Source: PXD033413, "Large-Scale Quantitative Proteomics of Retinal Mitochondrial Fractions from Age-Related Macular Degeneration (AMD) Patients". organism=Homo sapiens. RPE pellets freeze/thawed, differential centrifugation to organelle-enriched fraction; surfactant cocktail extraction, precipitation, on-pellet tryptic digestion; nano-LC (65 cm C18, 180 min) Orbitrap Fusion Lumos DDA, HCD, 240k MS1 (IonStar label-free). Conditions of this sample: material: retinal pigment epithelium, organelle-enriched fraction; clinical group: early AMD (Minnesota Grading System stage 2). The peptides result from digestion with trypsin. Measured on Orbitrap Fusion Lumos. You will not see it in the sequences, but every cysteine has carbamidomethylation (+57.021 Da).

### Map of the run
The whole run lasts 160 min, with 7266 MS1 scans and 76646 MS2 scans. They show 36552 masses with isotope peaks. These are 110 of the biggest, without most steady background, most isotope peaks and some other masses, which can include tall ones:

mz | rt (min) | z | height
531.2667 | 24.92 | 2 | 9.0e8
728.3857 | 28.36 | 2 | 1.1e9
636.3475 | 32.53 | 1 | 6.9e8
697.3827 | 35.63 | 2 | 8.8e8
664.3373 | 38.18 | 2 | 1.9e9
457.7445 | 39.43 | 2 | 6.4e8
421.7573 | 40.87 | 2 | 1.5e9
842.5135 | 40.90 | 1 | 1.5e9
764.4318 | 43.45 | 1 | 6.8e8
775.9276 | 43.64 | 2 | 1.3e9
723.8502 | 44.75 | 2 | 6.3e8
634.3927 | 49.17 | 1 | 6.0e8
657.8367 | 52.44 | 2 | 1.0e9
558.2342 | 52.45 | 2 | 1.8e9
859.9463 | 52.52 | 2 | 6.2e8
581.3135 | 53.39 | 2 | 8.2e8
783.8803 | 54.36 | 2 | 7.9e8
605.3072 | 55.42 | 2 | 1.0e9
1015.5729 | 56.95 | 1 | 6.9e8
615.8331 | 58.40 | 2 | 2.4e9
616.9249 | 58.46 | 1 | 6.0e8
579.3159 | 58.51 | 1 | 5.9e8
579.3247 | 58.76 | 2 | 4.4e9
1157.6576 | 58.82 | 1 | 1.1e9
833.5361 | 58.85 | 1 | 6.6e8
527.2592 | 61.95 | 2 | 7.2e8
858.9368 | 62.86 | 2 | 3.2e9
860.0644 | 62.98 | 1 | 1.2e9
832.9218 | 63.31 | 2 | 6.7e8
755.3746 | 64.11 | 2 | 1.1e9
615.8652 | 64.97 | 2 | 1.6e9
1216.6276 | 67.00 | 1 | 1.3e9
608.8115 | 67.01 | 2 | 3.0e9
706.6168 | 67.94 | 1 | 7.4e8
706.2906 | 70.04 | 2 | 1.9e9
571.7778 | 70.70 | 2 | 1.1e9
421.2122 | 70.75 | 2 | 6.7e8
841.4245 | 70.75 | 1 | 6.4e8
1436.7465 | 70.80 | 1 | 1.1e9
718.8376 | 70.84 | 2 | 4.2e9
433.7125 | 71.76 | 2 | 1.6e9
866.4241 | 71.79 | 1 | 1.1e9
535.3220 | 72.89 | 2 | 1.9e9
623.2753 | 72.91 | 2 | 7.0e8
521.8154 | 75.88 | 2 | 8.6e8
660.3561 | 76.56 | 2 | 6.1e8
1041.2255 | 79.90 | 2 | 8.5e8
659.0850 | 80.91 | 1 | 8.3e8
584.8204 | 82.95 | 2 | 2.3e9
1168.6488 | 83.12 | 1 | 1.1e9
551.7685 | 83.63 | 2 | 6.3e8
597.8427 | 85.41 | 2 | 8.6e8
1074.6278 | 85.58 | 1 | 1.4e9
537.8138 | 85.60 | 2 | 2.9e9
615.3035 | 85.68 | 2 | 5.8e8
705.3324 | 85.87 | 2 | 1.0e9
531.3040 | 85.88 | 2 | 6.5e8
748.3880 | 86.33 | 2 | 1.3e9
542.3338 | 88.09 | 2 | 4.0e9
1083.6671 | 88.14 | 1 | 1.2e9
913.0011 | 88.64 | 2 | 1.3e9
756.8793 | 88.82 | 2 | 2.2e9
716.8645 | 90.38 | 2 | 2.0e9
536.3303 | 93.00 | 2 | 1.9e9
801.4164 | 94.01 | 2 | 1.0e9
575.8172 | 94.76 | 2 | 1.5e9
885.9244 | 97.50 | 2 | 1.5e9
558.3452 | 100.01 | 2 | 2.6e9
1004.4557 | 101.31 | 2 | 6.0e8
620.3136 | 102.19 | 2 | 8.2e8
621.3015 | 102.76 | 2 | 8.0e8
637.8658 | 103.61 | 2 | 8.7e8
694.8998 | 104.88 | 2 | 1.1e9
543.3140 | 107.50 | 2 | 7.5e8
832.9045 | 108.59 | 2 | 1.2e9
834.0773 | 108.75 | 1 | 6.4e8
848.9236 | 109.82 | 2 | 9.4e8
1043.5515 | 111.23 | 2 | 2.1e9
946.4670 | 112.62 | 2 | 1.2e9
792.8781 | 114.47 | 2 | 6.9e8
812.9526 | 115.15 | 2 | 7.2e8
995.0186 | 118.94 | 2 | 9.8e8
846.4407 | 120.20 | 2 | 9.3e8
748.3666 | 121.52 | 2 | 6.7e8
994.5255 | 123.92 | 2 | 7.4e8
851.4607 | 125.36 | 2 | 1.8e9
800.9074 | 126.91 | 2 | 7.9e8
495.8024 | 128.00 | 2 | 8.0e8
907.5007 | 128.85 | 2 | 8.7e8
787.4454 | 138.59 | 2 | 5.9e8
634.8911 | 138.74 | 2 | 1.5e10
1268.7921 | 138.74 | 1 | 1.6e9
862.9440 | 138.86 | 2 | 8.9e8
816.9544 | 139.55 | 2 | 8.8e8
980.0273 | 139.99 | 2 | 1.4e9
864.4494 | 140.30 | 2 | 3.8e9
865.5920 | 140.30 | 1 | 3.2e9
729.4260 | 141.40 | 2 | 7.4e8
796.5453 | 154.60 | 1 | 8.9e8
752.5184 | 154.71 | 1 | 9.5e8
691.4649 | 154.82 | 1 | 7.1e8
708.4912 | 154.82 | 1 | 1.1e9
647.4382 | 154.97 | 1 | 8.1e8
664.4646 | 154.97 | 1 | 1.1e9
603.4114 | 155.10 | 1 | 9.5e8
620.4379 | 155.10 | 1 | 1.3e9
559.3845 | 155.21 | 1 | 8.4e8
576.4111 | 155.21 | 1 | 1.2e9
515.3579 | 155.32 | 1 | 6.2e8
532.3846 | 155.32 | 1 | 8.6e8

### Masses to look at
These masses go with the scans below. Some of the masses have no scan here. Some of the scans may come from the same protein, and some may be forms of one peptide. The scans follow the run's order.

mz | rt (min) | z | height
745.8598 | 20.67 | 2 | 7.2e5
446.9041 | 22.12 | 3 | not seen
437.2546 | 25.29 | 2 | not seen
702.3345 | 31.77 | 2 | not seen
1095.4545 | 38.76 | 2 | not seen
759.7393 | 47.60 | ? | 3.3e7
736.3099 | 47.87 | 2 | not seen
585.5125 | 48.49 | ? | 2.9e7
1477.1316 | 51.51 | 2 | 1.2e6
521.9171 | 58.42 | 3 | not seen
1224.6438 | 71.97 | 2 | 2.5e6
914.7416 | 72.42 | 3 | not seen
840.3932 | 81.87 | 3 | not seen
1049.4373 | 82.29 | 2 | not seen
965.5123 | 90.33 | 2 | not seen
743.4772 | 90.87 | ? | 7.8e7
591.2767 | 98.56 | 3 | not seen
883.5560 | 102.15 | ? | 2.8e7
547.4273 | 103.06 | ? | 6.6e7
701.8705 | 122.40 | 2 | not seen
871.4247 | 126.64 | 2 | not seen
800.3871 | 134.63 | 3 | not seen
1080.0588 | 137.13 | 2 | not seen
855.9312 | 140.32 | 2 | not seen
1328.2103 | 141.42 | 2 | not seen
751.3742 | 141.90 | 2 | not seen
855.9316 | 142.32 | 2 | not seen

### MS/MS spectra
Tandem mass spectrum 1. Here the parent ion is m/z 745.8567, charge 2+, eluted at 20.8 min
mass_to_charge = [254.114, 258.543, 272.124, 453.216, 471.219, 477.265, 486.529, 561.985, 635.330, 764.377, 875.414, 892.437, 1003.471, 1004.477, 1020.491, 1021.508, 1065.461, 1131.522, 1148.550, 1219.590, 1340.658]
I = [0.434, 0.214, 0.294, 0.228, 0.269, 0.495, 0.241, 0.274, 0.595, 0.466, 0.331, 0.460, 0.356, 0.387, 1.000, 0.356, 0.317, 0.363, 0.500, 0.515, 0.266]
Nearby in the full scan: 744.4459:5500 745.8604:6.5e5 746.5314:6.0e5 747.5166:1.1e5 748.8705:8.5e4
Peak annotations: 254.114 b3-H2O+; 272.124 b3+; 471.219 b5+; 477.265 y4+; 635.330 y6+; 764.377 y7+; 875.414 y8-NH3+; 892.437 y8+; 1003.471 y9-NH3+; 1004.477 y9-NH3+ isotope; 1020.491 y9+; 1131.522 y10-NH3+; 1148.550 y10+; 1219.590 y11+
Proposed sequence: EAAAQQQESATTQK - 99%
Protein: Rhodopsin (RHO, P08100)

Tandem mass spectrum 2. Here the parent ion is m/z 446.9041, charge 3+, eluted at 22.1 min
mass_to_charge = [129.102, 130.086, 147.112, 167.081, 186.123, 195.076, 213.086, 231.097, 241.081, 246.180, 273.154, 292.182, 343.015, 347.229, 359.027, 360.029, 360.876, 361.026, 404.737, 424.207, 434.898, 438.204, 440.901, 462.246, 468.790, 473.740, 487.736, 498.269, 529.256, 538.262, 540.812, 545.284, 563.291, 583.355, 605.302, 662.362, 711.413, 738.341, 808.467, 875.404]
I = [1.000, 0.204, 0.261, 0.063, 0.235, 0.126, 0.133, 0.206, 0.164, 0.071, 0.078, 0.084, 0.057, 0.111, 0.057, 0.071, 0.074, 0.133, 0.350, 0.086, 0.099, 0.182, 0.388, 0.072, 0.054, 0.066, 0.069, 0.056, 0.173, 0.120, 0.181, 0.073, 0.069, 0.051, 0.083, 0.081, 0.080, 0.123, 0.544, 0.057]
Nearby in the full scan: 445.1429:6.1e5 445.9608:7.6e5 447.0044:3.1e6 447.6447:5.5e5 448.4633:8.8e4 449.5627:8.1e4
Peak annotations: 129.102 y1-H2O+; 130.086 y1-NH3+; 147.112 y1+; 186.123 GK internal; 231.097 a2+; 241.081 b2-H2O+; 246.180 y2+; 273.154 SGK internal; 292.182 y5++; 347.229 y3+; 360.876 y11+++; 404.737 y8++; 438.204 b9-H2O++; 440.901 parent-H2O+++; 462.246 PGAHV internal; 468.790 y9++; 487.736 b10-H2O++; 538.262 b11-H2O++; 540.812 y11++; 563.291 PGAHVT internal; 583.355 y5+; 711.413 y7+; 738.341 b8-H2O+; 808.467 y8+; 875.404 b9-H2O+
Proposed sequence: EESGKPGAHVTVK - 99%
Protein: Heterogeneous nuclear ribonucleoproteins A2/B1 (HNRNPA2B1, P22626)

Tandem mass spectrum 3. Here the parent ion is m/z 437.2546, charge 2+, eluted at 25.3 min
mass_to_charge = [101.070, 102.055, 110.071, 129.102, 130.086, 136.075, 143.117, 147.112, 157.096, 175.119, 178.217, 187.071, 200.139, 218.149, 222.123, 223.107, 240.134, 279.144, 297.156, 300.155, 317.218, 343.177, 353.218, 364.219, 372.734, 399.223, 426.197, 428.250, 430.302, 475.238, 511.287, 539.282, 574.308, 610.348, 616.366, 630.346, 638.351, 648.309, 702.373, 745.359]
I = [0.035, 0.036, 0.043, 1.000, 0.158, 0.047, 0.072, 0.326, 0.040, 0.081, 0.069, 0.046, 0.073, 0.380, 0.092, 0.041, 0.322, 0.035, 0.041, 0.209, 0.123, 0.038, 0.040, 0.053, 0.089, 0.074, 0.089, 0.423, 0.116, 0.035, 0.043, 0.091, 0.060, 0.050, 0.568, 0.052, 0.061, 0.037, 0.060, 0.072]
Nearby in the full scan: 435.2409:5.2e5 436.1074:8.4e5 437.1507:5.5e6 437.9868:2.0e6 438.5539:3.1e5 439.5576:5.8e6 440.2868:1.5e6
Peak annotations: 102.055 a1+; 129.102 y1-H2O+; 130.086 y1-NH3+; 147.112 y1+; 187.071 GE internal; 200.139 y2-H2O+; 218.149 y2+; 240.134 b2-H2O+; 297.156 b3-H2O+; 300.155 GEL internal; 317.218 y3+; 364.219 y7-NH3++; 372.734 y7++; 399.223 GELV internal; 426.197 b4-H2O+; 428.250 parent-H2O++; 430.302 y4+; 539.282 b5-H2O+; 616.366 y6+; 638.351 b6-H2O+
Proposed sequence: EKGELVAK - 99%
Protein: Retinol dehydrogenase 11 (RDH11, Q8TC12)

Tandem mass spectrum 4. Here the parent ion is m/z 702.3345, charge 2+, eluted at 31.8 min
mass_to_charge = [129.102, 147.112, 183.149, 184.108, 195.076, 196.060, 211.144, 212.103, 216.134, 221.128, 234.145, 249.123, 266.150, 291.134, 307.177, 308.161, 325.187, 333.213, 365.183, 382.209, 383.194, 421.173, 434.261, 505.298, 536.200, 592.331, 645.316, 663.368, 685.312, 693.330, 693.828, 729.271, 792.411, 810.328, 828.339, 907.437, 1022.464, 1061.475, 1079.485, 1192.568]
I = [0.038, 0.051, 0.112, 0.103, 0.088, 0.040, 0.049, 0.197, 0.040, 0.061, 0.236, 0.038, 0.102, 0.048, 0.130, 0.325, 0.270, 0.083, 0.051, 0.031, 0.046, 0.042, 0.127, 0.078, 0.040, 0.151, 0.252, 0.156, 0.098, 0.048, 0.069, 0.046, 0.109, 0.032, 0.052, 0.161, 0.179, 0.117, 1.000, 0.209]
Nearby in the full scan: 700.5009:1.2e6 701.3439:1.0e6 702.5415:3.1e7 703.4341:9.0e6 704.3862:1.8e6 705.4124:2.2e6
Peak annotations: 129.102 y1-H2O+; 147.112 y1+; 183.149 PL-CO internal; 184.108 a2+; 195.076 b2-NH3+; 211.144 PL internal; 212.103 b2+; 216.134 y2-H2O+; 234.145 y2+; 307.177 b3-H2O+; 308.161 b3-NH3+; 325.187 b3+; 333.213 y3+; 365.183 b4-NH3+; 382.209 b4+; 383.194 PLGD internal; 434.261 y4+; 505.298 y5+; 592.331 y6+; 645.316 y13++; 663.368 y7+; 693.330 parent-H2O++; 693.828 parent-NH3++; 792.411 y8+; 907.437 y9+; 1022.464 y10+; 1061.475 y11-H2O+; 1079.485 y11+; 1192.568 y12+
Proposed sequence: NPLGDDEASATVSK - 99%
Protein: Rhodopsin (RHO, P08100)

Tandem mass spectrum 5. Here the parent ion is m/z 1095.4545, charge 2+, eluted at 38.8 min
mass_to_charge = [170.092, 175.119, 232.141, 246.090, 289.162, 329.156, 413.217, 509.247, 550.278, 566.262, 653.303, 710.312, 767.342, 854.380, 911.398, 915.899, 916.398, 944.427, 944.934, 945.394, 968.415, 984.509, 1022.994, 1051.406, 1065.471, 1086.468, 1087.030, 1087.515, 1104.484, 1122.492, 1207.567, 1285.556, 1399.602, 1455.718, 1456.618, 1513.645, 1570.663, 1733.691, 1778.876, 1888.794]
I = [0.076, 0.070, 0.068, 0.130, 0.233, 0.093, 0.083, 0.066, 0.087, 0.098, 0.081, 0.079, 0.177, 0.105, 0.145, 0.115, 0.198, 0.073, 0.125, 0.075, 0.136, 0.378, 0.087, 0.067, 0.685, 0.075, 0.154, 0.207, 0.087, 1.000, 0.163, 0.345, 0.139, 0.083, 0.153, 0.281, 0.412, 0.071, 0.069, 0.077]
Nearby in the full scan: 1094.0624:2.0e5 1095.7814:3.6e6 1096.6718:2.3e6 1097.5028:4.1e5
Peak annotations: 175.119 y1+; 232.141 y2+; 246.090 b2+; 289.162 y3+; 509.247 y5+; 566.262 y6+; 653.303 y7+; 767.342 y9+; 854.380 y10+; 911.398 y11+; 915.899 y21++; 916.398 y21++ isotope; 968.415 y12+; 1051.406 b11-NH3+; 1065.471 y13+; 1104.484 y14-H2O+; 1122.492 y14+; 1285.556 y15+; 1399.602 y16+; 1456.618 y17+; 1513.645 y18+; 1570.663 y19+
Proposed sequence: NMGGPYGGGNYGPGGSGGSGGYGGR - 99%
Protein: Heterogeneous nuclear ribonucleoproteins A2/B1 (HNRNPA2B1, P22626)

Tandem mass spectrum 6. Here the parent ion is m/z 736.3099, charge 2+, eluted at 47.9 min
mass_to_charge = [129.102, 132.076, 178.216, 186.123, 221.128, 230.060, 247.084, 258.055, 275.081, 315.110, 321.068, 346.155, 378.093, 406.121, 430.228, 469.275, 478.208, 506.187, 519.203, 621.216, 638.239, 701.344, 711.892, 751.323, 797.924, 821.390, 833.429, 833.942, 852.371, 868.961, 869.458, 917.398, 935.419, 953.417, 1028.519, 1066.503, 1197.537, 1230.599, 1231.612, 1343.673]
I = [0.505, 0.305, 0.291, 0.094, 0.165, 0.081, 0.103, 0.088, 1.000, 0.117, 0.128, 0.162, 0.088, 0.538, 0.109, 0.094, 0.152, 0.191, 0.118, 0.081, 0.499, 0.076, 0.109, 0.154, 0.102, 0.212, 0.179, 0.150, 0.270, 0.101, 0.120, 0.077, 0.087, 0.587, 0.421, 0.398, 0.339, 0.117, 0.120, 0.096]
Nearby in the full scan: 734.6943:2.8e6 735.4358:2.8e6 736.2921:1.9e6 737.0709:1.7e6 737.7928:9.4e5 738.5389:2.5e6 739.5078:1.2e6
Peak annotations: 186.123 GK internal; 247.084 a2+; 258.055 b2-NH3+; 275.081 b2+; 321.068 CC internal; 346.155 CGK internal; 406.121 b3+; 478.208 y4+; 506.187 CCGK internal; 519.203 b4+; 621.216 y5-NH3+; 638.239 y5+; 751.323 y6+; 852.371 y7+; 953.417 y8+; 1066.503 y9+; 1197.537 y10+
Proposed sequence: NCMLTTICCGKN - 99%
Protein: Rhodopsin (RHO, P08100)

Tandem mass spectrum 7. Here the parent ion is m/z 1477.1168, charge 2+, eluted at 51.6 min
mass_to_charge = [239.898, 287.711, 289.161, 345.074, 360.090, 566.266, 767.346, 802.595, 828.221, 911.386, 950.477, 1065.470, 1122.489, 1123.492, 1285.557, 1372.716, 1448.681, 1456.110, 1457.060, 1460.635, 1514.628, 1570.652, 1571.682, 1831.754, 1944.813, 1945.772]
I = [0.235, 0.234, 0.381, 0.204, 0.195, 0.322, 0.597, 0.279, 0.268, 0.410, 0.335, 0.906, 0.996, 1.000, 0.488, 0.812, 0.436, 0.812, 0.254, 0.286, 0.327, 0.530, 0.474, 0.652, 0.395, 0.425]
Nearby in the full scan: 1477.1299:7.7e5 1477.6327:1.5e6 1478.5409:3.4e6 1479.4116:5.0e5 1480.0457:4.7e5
Against scan 5, the neutral mass is about 763.32 Da heavier. The peaks in common include that scan's y3+, y6+, y9+, y11+, y13+, y14+, y15+ and y19+.
Peak annotations: 289.161 y3+; 566.266 y6+; 767.346 y9+; 911.386 y11+; 1065.470 y13+; 1122.489 y14+; 1123.492 y14+ isotope; 1285.557 y15+; 1570.652 y19+; 1831.754 b19+; 1944.813 y23+
Proposed sequence: SGNFGGSR(cit)NMGGPYGGGNYGPGGSGGSGGYGGR - 85%
Protein: Heterogeneous nuclear ribonucleoproteins A2/B1 (HNRNPA2B1, P22626)

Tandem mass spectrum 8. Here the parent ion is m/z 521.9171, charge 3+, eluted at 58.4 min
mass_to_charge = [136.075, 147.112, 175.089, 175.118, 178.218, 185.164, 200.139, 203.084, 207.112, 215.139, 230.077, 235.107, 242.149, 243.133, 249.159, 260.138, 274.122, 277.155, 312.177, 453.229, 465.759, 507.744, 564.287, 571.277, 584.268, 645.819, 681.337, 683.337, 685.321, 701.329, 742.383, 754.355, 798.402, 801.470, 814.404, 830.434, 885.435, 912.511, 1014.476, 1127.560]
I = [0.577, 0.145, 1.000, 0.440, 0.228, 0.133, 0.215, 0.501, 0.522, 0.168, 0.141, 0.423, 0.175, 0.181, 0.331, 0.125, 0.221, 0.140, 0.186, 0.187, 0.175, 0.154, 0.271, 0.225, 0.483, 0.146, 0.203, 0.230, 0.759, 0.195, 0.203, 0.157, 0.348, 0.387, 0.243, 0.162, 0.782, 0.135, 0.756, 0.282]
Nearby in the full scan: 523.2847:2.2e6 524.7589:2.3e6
Peak annotations: 136.075 imm(Y); 175.089 a2+; 175.118 y1+; 203.084 b2+; 207.112 AY-CO internal; 215.139 LE-CO internal; 235.107 AY internal; 243.133 LE internal; 249.159 YL-CO internal; 274.122 b3+; 277.155 YL internal; 312.177 y2+; 507.744 y8++; 564.287 y9++; 571.277 y4+; 645.819 y10++; 681.337 y11++; 685.321 y5+; 798.402 y6+; 885.435 y7+; 1014.476 y8+; 1127.560 y9+
Proposed sequence: AMAYLESINCVHR - 99%
Protein: Protein-tyrosine kinase 2-beta (PTK2B, Q14289)

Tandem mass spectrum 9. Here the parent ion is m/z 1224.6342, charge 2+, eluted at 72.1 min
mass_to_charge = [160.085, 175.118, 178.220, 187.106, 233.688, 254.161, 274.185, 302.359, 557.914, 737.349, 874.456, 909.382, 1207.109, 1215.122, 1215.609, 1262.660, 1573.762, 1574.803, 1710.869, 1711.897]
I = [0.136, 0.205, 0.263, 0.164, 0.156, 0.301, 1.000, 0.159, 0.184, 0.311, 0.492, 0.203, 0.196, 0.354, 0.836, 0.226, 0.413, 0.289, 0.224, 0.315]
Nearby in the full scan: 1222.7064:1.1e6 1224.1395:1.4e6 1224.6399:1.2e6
Peak annotations: 175.118 y1+; 254.161 b2+; 274.185 y2+; 737.349 b7+; 874.456 y7+; 1215.122 parent-H2O++; 1215.609 parent-NH3++; 1262.660 b12+; 1710.869 y15+
Proposed sequence: RPEGPAEPMVVVPVDVEKEDVR picked at isotope +1 - 90%
Protein: Protein-tyrosine kinase 2-beta (PTK2B, Q14289)

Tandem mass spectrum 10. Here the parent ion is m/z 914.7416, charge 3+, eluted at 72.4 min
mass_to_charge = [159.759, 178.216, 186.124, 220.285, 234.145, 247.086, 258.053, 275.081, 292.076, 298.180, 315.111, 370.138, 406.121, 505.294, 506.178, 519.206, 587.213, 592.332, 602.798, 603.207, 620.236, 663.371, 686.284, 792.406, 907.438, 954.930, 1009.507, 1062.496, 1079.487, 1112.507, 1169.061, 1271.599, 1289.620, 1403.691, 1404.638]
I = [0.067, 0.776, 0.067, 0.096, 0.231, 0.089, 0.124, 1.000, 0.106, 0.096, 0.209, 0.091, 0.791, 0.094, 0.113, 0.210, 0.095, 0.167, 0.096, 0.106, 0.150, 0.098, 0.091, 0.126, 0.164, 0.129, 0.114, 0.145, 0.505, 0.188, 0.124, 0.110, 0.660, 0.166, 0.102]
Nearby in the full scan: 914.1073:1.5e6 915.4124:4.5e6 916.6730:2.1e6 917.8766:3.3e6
Compared with scan 6, this peptide measures about 1270.60 Da heavier. Shared peaks include scan 6's b2+, b3+ and b4+.
Peak annotations: 186.124 GK internal; 234.145 y2+; 247.086 a2+; 258.053 b2-NH3+; 275.081 b2+; 406.121 b3+; 505.294 y5+; 519.206 b4+; 592.332 y6+; 663.371 y7+; 792.406 y8+; 907.438 y9+; 954.930 y18++; 1079.487 y11+; 1112.507 y21++; 1169.061 y22++; 1271.599 y13-H2O+; 1289.620 y13+; 1403.691 y14+
Proposed sequence: NCMLTTICCGKNPLGDDEASATVSK - 99%
Protein: Rhodopsin (RHO, P08100)

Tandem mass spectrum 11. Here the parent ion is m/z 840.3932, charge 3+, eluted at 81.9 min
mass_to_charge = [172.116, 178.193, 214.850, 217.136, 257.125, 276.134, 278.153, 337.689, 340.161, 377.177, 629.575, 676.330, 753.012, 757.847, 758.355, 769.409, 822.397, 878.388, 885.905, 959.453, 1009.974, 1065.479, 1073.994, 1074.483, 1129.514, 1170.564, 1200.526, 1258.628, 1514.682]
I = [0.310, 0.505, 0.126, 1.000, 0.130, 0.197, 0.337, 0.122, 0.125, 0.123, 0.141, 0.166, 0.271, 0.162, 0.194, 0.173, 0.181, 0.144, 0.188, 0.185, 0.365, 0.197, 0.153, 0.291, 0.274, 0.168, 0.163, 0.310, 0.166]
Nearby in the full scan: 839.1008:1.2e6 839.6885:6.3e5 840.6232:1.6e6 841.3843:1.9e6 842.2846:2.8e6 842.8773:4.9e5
Peak annotations: 217.136 a2+; 257.125 QQ internal; 276.134 FQ internal; 278.153 y2+; 676.330 y11++; 757.847 y12++; 758.355 y12++ isotope; 885.905 y14++; 959.453 y15++; 1009.974 y16++; 1065.479 y17-NH3++; 1073.994 y17++; 1129.514 y18-NH3++; 1514.682 y12+
Proposed sequence: MIQQTFQQYASLREEECVMK - 90%
Protein: Protein-tyrosine kinase 2-beta (PTK2B, Q14289)

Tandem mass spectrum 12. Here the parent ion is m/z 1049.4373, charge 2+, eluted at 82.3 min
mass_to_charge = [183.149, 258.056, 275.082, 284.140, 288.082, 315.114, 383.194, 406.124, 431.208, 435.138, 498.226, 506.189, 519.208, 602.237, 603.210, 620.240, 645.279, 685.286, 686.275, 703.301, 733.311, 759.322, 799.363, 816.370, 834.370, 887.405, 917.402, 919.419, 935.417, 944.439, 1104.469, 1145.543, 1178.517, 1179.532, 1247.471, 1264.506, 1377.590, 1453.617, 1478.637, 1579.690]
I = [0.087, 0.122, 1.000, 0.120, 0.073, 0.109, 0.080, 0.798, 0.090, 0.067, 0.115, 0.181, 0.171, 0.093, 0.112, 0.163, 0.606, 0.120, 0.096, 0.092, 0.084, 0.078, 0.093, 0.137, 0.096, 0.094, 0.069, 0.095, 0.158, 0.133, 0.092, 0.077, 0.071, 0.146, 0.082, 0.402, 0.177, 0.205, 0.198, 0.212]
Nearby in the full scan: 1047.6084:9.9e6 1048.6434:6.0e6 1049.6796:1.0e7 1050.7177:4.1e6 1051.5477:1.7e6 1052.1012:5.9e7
Relative to scan 6, the neutral mass is about 626.25 Da heavier. Shared peaks include that scan's b2+, b3+ and b4+. Moved by the same mass: scan 6's y4+ to 1104.469 (y10+ here), y5+ to 1264.506 (y11+ here), y6+ to 1377.590 (y12+ here), y7+ to 1478.637 (y13+ here), y8+ to 1579.690 (y14+ here).
Peak annotations: 258.056 b2-NH3+; 275.082 b2+; 288.082 GDD internal; 383.194 PLGD internal; 406.124 b3+; 435.138 y4+; 498.226 PLGDD internal; 506.189 CCGK internal; 519.208 b4+; 645.279 y6+; 703.301 b6-H2O+; 759.322 y7+; 944.439 y9+; 1104.469 y10+; 1247.471 y11-NH3+; 1264.506 y11+; 1377.590 y12+; 1453.617 b12+; 1478.637 y13+; 1579.690 y14+
Proposed sequence: NCMLTTICCGKNPLGDDE - 99%
Protein: Rhodopsin (RHO, P08100)

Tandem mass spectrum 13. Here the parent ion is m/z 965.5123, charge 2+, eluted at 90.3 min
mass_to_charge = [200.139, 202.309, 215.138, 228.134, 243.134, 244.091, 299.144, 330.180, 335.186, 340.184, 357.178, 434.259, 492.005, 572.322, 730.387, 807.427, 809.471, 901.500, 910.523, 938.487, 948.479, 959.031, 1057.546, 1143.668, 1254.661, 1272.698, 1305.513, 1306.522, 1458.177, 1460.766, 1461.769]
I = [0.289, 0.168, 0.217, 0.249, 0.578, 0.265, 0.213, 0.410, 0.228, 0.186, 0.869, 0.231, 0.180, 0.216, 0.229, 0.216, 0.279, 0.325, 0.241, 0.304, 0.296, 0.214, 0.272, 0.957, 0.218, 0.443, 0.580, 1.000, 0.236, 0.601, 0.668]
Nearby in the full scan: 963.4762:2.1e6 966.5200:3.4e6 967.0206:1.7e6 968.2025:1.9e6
Peak annotations: 215.138 a2+; 243.134 b2+; 335.186 y3+; 340.184 EPL internal; 357.178 b3+; 434.259 y4+; 1143.668 y10+; 1254.661 b11+; 1272.698 y11+; 1460.766 y13+; 1461.769 y13+ isotope
Proposed sequence: LENIGMEPLEKLEVTSK - 99%
Protein: Trafficking protein particle complex subunit 9 (TRAPPC9, Q96Q05)

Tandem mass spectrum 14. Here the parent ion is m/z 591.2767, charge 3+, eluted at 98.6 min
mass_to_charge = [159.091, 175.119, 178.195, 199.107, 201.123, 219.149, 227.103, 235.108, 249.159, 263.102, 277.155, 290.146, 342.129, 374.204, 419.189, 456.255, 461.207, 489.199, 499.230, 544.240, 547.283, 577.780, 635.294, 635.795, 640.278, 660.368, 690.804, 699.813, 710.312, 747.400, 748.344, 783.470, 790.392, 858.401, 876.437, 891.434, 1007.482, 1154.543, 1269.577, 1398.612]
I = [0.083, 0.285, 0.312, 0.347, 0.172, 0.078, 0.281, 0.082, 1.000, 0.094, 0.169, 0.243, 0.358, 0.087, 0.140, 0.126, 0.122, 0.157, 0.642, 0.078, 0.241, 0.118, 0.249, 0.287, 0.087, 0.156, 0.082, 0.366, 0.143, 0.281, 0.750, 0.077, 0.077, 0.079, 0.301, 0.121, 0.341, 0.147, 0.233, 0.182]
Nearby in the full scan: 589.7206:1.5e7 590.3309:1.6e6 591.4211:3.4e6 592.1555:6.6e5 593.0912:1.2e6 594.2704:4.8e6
Peak annotations: 175.119 y1+; 199.107 PE-CO internal; 201.123 SL internal; 227.103 PE internal; 235.108 DF-CO internal; 249.159 a2+; 263.102 DF internal; 277.155 b2+; 290.146 y2+; 342.129 PED internal; 374.204 b3+; 419.189 y3+; 461.207 MESL internal; 489.199 PEDF internal; 499.230 y12+++; 547.283 y4+; 577.780 y9++; 635.294 y10++; 635.795 y10++ isotope; 660.368 y5+; 690.804 y11-H2O++; 699.813 y11++; 747.400 y6+; 748.344 y12++; 876.437 y7+; 1007.482 y8+; 1154.543 y9+; 1269.577 y10+; 1398.612 y11+
Proposed sequence: YLPEDFMESLKEDR - 99%
Protein: Protein-tyrosine kinase 2-beta (PTK2B, Q14289)

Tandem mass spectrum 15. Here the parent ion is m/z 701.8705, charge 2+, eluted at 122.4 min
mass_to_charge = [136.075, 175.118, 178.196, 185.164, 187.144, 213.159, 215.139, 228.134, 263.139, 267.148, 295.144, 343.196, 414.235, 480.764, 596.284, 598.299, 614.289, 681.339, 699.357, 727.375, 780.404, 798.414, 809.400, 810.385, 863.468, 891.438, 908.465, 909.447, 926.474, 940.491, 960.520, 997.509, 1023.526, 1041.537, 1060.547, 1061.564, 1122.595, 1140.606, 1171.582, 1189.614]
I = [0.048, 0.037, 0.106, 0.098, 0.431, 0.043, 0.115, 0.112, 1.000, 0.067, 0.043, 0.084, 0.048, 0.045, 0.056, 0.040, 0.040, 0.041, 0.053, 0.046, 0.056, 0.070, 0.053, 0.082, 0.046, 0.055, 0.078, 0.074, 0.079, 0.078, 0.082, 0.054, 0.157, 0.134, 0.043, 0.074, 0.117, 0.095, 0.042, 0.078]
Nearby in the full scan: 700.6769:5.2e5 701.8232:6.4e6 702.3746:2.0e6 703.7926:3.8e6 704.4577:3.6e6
Peak annotations: 187.144 a2+; 215.139 b2+; 263.139 y2+; 343.196 b3+; 414.235 b4+; 940.491 b8+; 1023.526 b9-H2O+; 1041.537 b9+; 1060.547 y9+; 1122.595 b10-H2O+; 1140.606 b10+; 1171.582 y10-NH3+
Proposed sequence: TLQALEFHTVPF - 99%
Protein: Galectin-3-binding protein (LGALS3BP, Q08380)

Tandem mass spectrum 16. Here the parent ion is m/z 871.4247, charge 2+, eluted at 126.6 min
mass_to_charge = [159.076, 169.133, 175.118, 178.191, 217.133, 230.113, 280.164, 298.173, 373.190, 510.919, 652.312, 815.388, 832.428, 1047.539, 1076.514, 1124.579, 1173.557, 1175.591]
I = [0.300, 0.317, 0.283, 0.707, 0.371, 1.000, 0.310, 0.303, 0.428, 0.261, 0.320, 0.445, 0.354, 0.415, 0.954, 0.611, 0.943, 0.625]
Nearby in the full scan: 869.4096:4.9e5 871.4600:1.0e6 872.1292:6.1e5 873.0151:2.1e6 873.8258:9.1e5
Peak annotations: no assignments
Proposed sequence: unknown

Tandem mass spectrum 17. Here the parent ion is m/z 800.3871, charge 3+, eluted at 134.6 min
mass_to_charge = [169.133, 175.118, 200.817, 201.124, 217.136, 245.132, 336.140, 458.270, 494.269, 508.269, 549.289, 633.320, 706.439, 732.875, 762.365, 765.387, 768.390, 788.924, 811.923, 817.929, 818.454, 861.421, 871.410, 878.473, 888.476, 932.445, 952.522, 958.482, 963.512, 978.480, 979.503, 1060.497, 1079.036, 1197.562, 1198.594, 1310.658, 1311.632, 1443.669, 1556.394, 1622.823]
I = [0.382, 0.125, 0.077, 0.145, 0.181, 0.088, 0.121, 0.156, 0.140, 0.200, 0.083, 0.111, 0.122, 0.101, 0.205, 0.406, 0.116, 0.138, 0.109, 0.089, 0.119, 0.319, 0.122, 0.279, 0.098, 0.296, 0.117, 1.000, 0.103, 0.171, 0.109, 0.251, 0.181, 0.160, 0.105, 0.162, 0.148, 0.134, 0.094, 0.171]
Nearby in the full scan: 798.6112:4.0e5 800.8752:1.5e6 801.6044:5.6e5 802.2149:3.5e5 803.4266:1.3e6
Peak annotations: 175.118 y1+; 633.320 y5+; 762.365 y6+; 818.454 b8+; 861.421 y7+; 958.482 y8+; 978.480 b9+; 1310.658 b12+
Proposed sequence: KGPFFGLACFANMPVESELER - 90%
Protein: DENN domain-containing protein 11 (DENND11, A4D1U4)
Another precursor seems to contribute: GRPEPLDLHLGMFLPTLLHQATAEQQER [z=4] - 765.387 b7+; 878.473 b8+; 932.445 y8+; 1060.497 y9+; 1197.562 y10+

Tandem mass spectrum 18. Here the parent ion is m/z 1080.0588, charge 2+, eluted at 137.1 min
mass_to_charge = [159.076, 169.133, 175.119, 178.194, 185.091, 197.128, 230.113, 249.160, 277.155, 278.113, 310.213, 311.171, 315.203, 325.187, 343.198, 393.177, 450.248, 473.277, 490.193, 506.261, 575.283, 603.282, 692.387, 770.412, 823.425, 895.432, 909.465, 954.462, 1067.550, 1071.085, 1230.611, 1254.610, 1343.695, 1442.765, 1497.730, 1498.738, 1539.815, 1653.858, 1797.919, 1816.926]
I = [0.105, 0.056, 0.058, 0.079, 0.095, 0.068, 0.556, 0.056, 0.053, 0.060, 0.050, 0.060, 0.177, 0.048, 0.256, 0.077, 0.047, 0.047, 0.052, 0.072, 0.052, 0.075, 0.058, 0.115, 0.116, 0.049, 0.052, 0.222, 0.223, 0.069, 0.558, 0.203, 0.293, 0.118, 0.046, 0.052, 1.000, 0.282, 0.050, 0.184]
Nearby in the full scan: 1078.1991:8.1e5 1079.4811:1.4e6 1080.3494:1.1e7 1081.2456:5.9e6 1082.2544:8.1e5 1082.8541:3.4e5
Peak annotations: 159.076 b2+; 169.133 PV-CO internal; 175.119 y1+; 197.128 PV internal; 230.113 b3+; 249.160 IY-CO internal; 277.155 IY internal; 278.113 YN internal; 310.213 PVI internal; 311.171 NPV internal; 315.203 a4+; 325.187 b4-H2O+; 343.198 b4+; 450.248 y3+; 473.277 PVIY internal; 506.261 b5+; 603.282 b6-NH3+; 692.387 y5+; 770.412 y12++; 823.425 y6+; 954.462 y7+; 1067.550 y8+; 1230.611 y9+; 1343.695 y10+; 1442.765 y11+; 1539.815 y12+; 1653.858 y13+; 1816.926 y14+
Proposed sequence: SAAIYNPVIYIMMNKQFR - 99%
Protein: Rhodopsin (RHO, P08100)

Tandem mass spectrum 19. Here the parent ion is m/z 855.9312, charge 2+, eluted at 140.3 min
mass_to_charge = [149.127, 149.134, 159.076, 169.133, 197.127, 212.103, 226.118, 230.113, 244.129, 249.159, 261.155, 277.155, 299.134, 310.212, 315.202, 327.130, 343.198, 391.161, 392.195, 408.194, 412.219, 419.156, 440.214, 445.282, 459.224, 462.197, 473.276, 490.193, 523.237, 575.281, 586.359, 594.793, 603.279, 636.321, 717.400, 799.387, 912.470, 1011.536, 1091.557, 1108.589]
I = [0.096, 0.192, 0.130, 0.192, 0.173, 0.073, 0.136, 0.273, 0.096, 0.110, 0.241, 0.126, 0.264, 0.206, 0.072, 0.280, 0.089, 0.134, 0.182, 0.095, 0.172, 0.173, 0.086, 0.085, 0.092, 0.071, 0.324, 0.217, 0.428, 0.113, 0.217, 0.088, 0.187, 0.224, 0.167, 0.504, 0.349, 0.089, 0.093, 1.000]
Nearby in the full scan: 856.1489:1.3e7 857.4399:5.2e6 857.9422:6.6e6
Against scan 18, this peptide measures about 448.26 Da lighter. The peaks in common include that scan's b2+, b3+ and b4+.
Peak annotations: 159.076 b2+; 169.133 PV-CO internal; 197.127 PV internal; 212.103 b3-H2O+; 230.113 b3+; 244.129 y2-NH3+; 249.159 IY-CO internal; 261.155 y2+; 277.155 IY internal; 310.212 PVI internal; 315.202 a4+; 343.198 b4+; 392.195 y3+; 408.194 YIM internal; 473.276 PVIY internal; 523.237 y4+; 575.281 a6+; 586.359 PVIYI internal; 594.793 y10-NH3++; 603.279 b6+; 636.321 y5+; 717.400 PVIYIM internal; 1011.536 y8+; 1091.557 y9-NH3+; 1108.589 y9+
Proposed sequence: SAAIYN(-nh3)PVIYIMMNK - 70%
Protein: Rhodopsin (RHO, P08100), if the peptide is right

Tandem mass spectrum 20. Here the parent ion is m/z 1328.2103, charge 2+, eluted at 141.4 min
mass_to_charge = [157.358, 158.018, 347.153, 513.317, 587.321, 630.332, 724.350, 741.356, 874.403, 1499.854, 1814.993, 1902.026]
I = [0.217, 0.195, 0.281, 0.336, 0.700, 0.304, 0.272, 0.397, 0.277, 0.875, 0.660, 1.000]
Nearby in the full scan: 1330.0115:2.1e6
Peak annotations: 513.317 y5+; 1499.854 y15+; 1814.993 y18+; 1902.026 y19+
Proposed sequence: GPLQTASVSPSMPFSASLLGTLPIGAR - 60%
Protein: Zinc finger CCCH domain-containing protein 7A (ZC3H7A, Q8IWR0), if the peptide is right

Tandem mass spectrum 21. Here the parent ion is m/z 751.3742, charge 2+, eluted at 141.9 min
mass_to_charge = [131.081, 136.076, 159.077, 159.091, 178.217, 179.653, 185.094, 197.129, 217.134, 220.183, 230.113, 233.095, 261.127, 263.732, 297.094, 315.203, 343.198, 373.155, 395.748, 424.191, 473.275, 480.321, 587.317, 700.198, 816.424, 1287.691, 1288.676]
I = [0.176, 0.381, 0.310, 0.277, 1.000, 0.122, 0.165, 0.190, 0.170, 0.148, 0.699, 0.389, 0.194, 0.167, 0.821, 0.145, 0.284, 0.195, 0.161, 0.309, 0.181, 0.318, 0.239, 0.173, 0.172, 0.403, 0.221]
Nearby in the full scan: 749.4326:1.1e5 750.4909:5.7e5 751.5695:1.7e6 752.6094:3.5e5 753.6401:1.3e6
Compared with scan 18, this peptide measures about 657.37 Da lighter. The peaks in common include scan 18's b2+, b3+ and b4+. Moved by the same mass: that scan's y7+ to 297.094 (y2+ here).
Peak annotations: 131.081 a2+; 136.076 imm(Y); 159.077 b2+; 230.113 b3+; 233.095 y2-CH4SO+; 297.094 y2+; 315.203 a4+; 343.198 b4+; 424.191 YIM(ox) internal; 473.275 PVIY internal; 816.424 b8+
Proposed sequence: SAAIYNPVIYIM(ox)M - 70%; alternatively SAAIYNPVIYIMM(ox) - 10%
The doubt is over which residue is modified.
Protein: Rhodopsin (RHO, P08100), if the peptide is right

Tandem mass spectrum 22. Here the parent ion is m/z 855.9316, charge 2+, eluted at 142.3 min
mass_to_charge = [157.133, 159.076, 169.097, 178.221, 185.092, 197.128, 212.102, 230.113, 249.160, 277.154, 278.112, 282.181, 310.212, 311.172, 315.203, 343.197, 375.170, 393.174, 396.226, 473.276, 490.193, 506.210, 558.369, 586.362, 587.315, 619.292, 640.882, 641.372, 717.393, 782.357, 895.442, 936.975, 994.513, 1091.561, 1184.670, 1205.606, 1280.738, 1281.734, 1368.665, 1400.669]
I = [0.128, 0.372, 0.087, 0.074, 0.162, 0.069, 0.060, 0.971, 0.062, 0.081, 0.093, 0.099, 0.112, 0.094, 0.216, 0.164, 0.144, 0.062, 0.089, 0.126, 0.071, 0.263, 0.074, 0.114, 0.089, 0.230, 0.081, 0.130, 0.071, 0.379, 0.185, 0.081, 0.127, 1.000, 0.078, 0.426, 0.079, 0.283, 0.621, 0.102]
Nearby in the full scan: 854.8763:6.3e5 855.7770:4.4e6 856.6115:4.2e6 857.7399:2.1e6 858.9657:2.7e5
Against scan 18, this peptide measures about 448.25 Da lighter. Shared peaks include scan 18's b2+, b3+ and b4+. Shifted by that mass: that scan's y6+ to 375.170 (y3+ here), y7+ to 506.210 (y4+ here), y8+ to 619.292 (y5+ here), y9+ to 782.357 (y6+ here), y10+ to 895.442 (y7+ here).
Peak annotations: 159.076 b2+; 197.128 PV internal; 212.102 b3-H2O+; 230.113 b3+; 249.160 IY-CO internal; 277.154 IY internal; 278.112 YN internal; 310.212 PVI internal; 311.172 NPV internal; 315.203 a4+; 343.197 b4+; 375.170 y3+; 473.276 PVIY internal; 506.210 y4+; 586.362 PVIYI internal; 619.292 y5+; 782.357 y6+; 895.442 y7+; 994.513 y8+; 1091.561 y9+; 1205.606 y10+; 1368.665 y11+
Proposed sequence: SAAIYNPVIYIMMN(-nh3)K - 70%
Protein: Rhodopsin (RHO, P08100), if the peptide is right

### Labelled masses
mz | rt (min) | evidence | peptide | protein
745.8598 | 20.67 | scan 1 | EAAAQQQESATTQK | RHO
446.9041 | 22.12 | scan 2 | EESGKPGAHVTVK | HNRNPA2B1
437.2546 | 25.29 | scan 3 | EKGELVAK | RDH11
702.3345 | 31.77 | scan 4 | NPLGDDEASATVSK | RHO
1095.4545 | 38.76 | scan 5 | NMGGPYGGGNYGPGGSGGSGGYGGR | HNRNPA2B1
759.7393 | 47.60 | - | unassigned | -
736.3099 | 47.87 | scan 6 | NCMLTTICCGKN | RHO
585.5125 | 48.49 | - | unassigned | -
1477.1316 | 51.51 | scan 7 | SGNFGGSR(cit)NMGGPYGGGNYGPGGSGGSGGYGGR | HNRNPA2B1
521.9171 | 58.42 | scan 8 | AMAYLESINCVHR | PTK2B
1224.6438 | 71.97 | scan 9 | RPEGPAEPMVVVPVDVEKEDVR picked at isotope +1 | PTK2B
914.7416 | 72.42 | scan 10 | NCMLTTICCGKNPLGDDEASATVSK | RHO
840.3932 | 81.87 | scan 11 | MIQQTFQQYASLREEECVMK | PTK2B
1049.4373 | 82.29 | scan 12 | NCMLTTICCGKNPLGDDE | RHO
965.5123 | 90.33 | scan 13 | LENIGMEPLEKLEVTSK | TRAPPC9
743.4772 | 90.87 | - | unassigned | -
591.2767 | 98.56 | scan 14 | YLPEDFMESLKEDR | PTK2B
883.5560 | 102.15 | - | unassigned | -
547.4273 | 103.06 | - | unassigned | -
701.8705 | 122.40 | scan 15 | TLQALEFHTVPF | LGALS3BP
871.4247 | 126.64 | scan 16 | unassigned | -
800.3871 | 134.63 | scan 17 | KGPFFGLACFANMPVESELER | DENND11
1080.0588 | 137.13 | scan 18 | SAAIYNPVIYIMMNKQFR | RHO
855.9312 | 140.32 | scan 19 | SAAIYN(-nh3)PVIYIMMNK (uncertain) | RHO, if the peptide is right
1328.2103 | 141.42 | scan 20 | GPLQTASVSPSMPFSASLLGTLPIGAR (uncertain) | ZC3H7A, if the peptide is right
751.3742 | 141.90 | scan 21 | SAAIYNPVIYIM(ox)M (uncertain) | RHO, if the peptide is right
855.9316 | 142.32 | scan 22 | SAAIYNPVIYIMMN(-nh3)K (uncertain) | RHO, if the peptide is right

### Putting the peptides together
- Scans 1, 4, 6, 10, 12 and 18: 6 peptides of Rhodopsin (RHO, P08100). These scans cover residues 232-245 and 297-339 of its 348 residues. Scans 19, 21 and 22 may belong here too.
- Scans 2, 5 and 7: 3 peptides of Heterogeneous nuclear ribonucleoproteins A2/B1 (HNRNPA2B1, P22626). These scans cover residues 100-112 and 318-350 of its 353 residues.
- Scans 8, 9, 11 and 14: 4 peptides of Protein-tyrosine kinase 2-beta (PTK2B, Q14289). These scans cover residues 18-39, 135-148, 230-249 and 536-548 of its 1009 residues.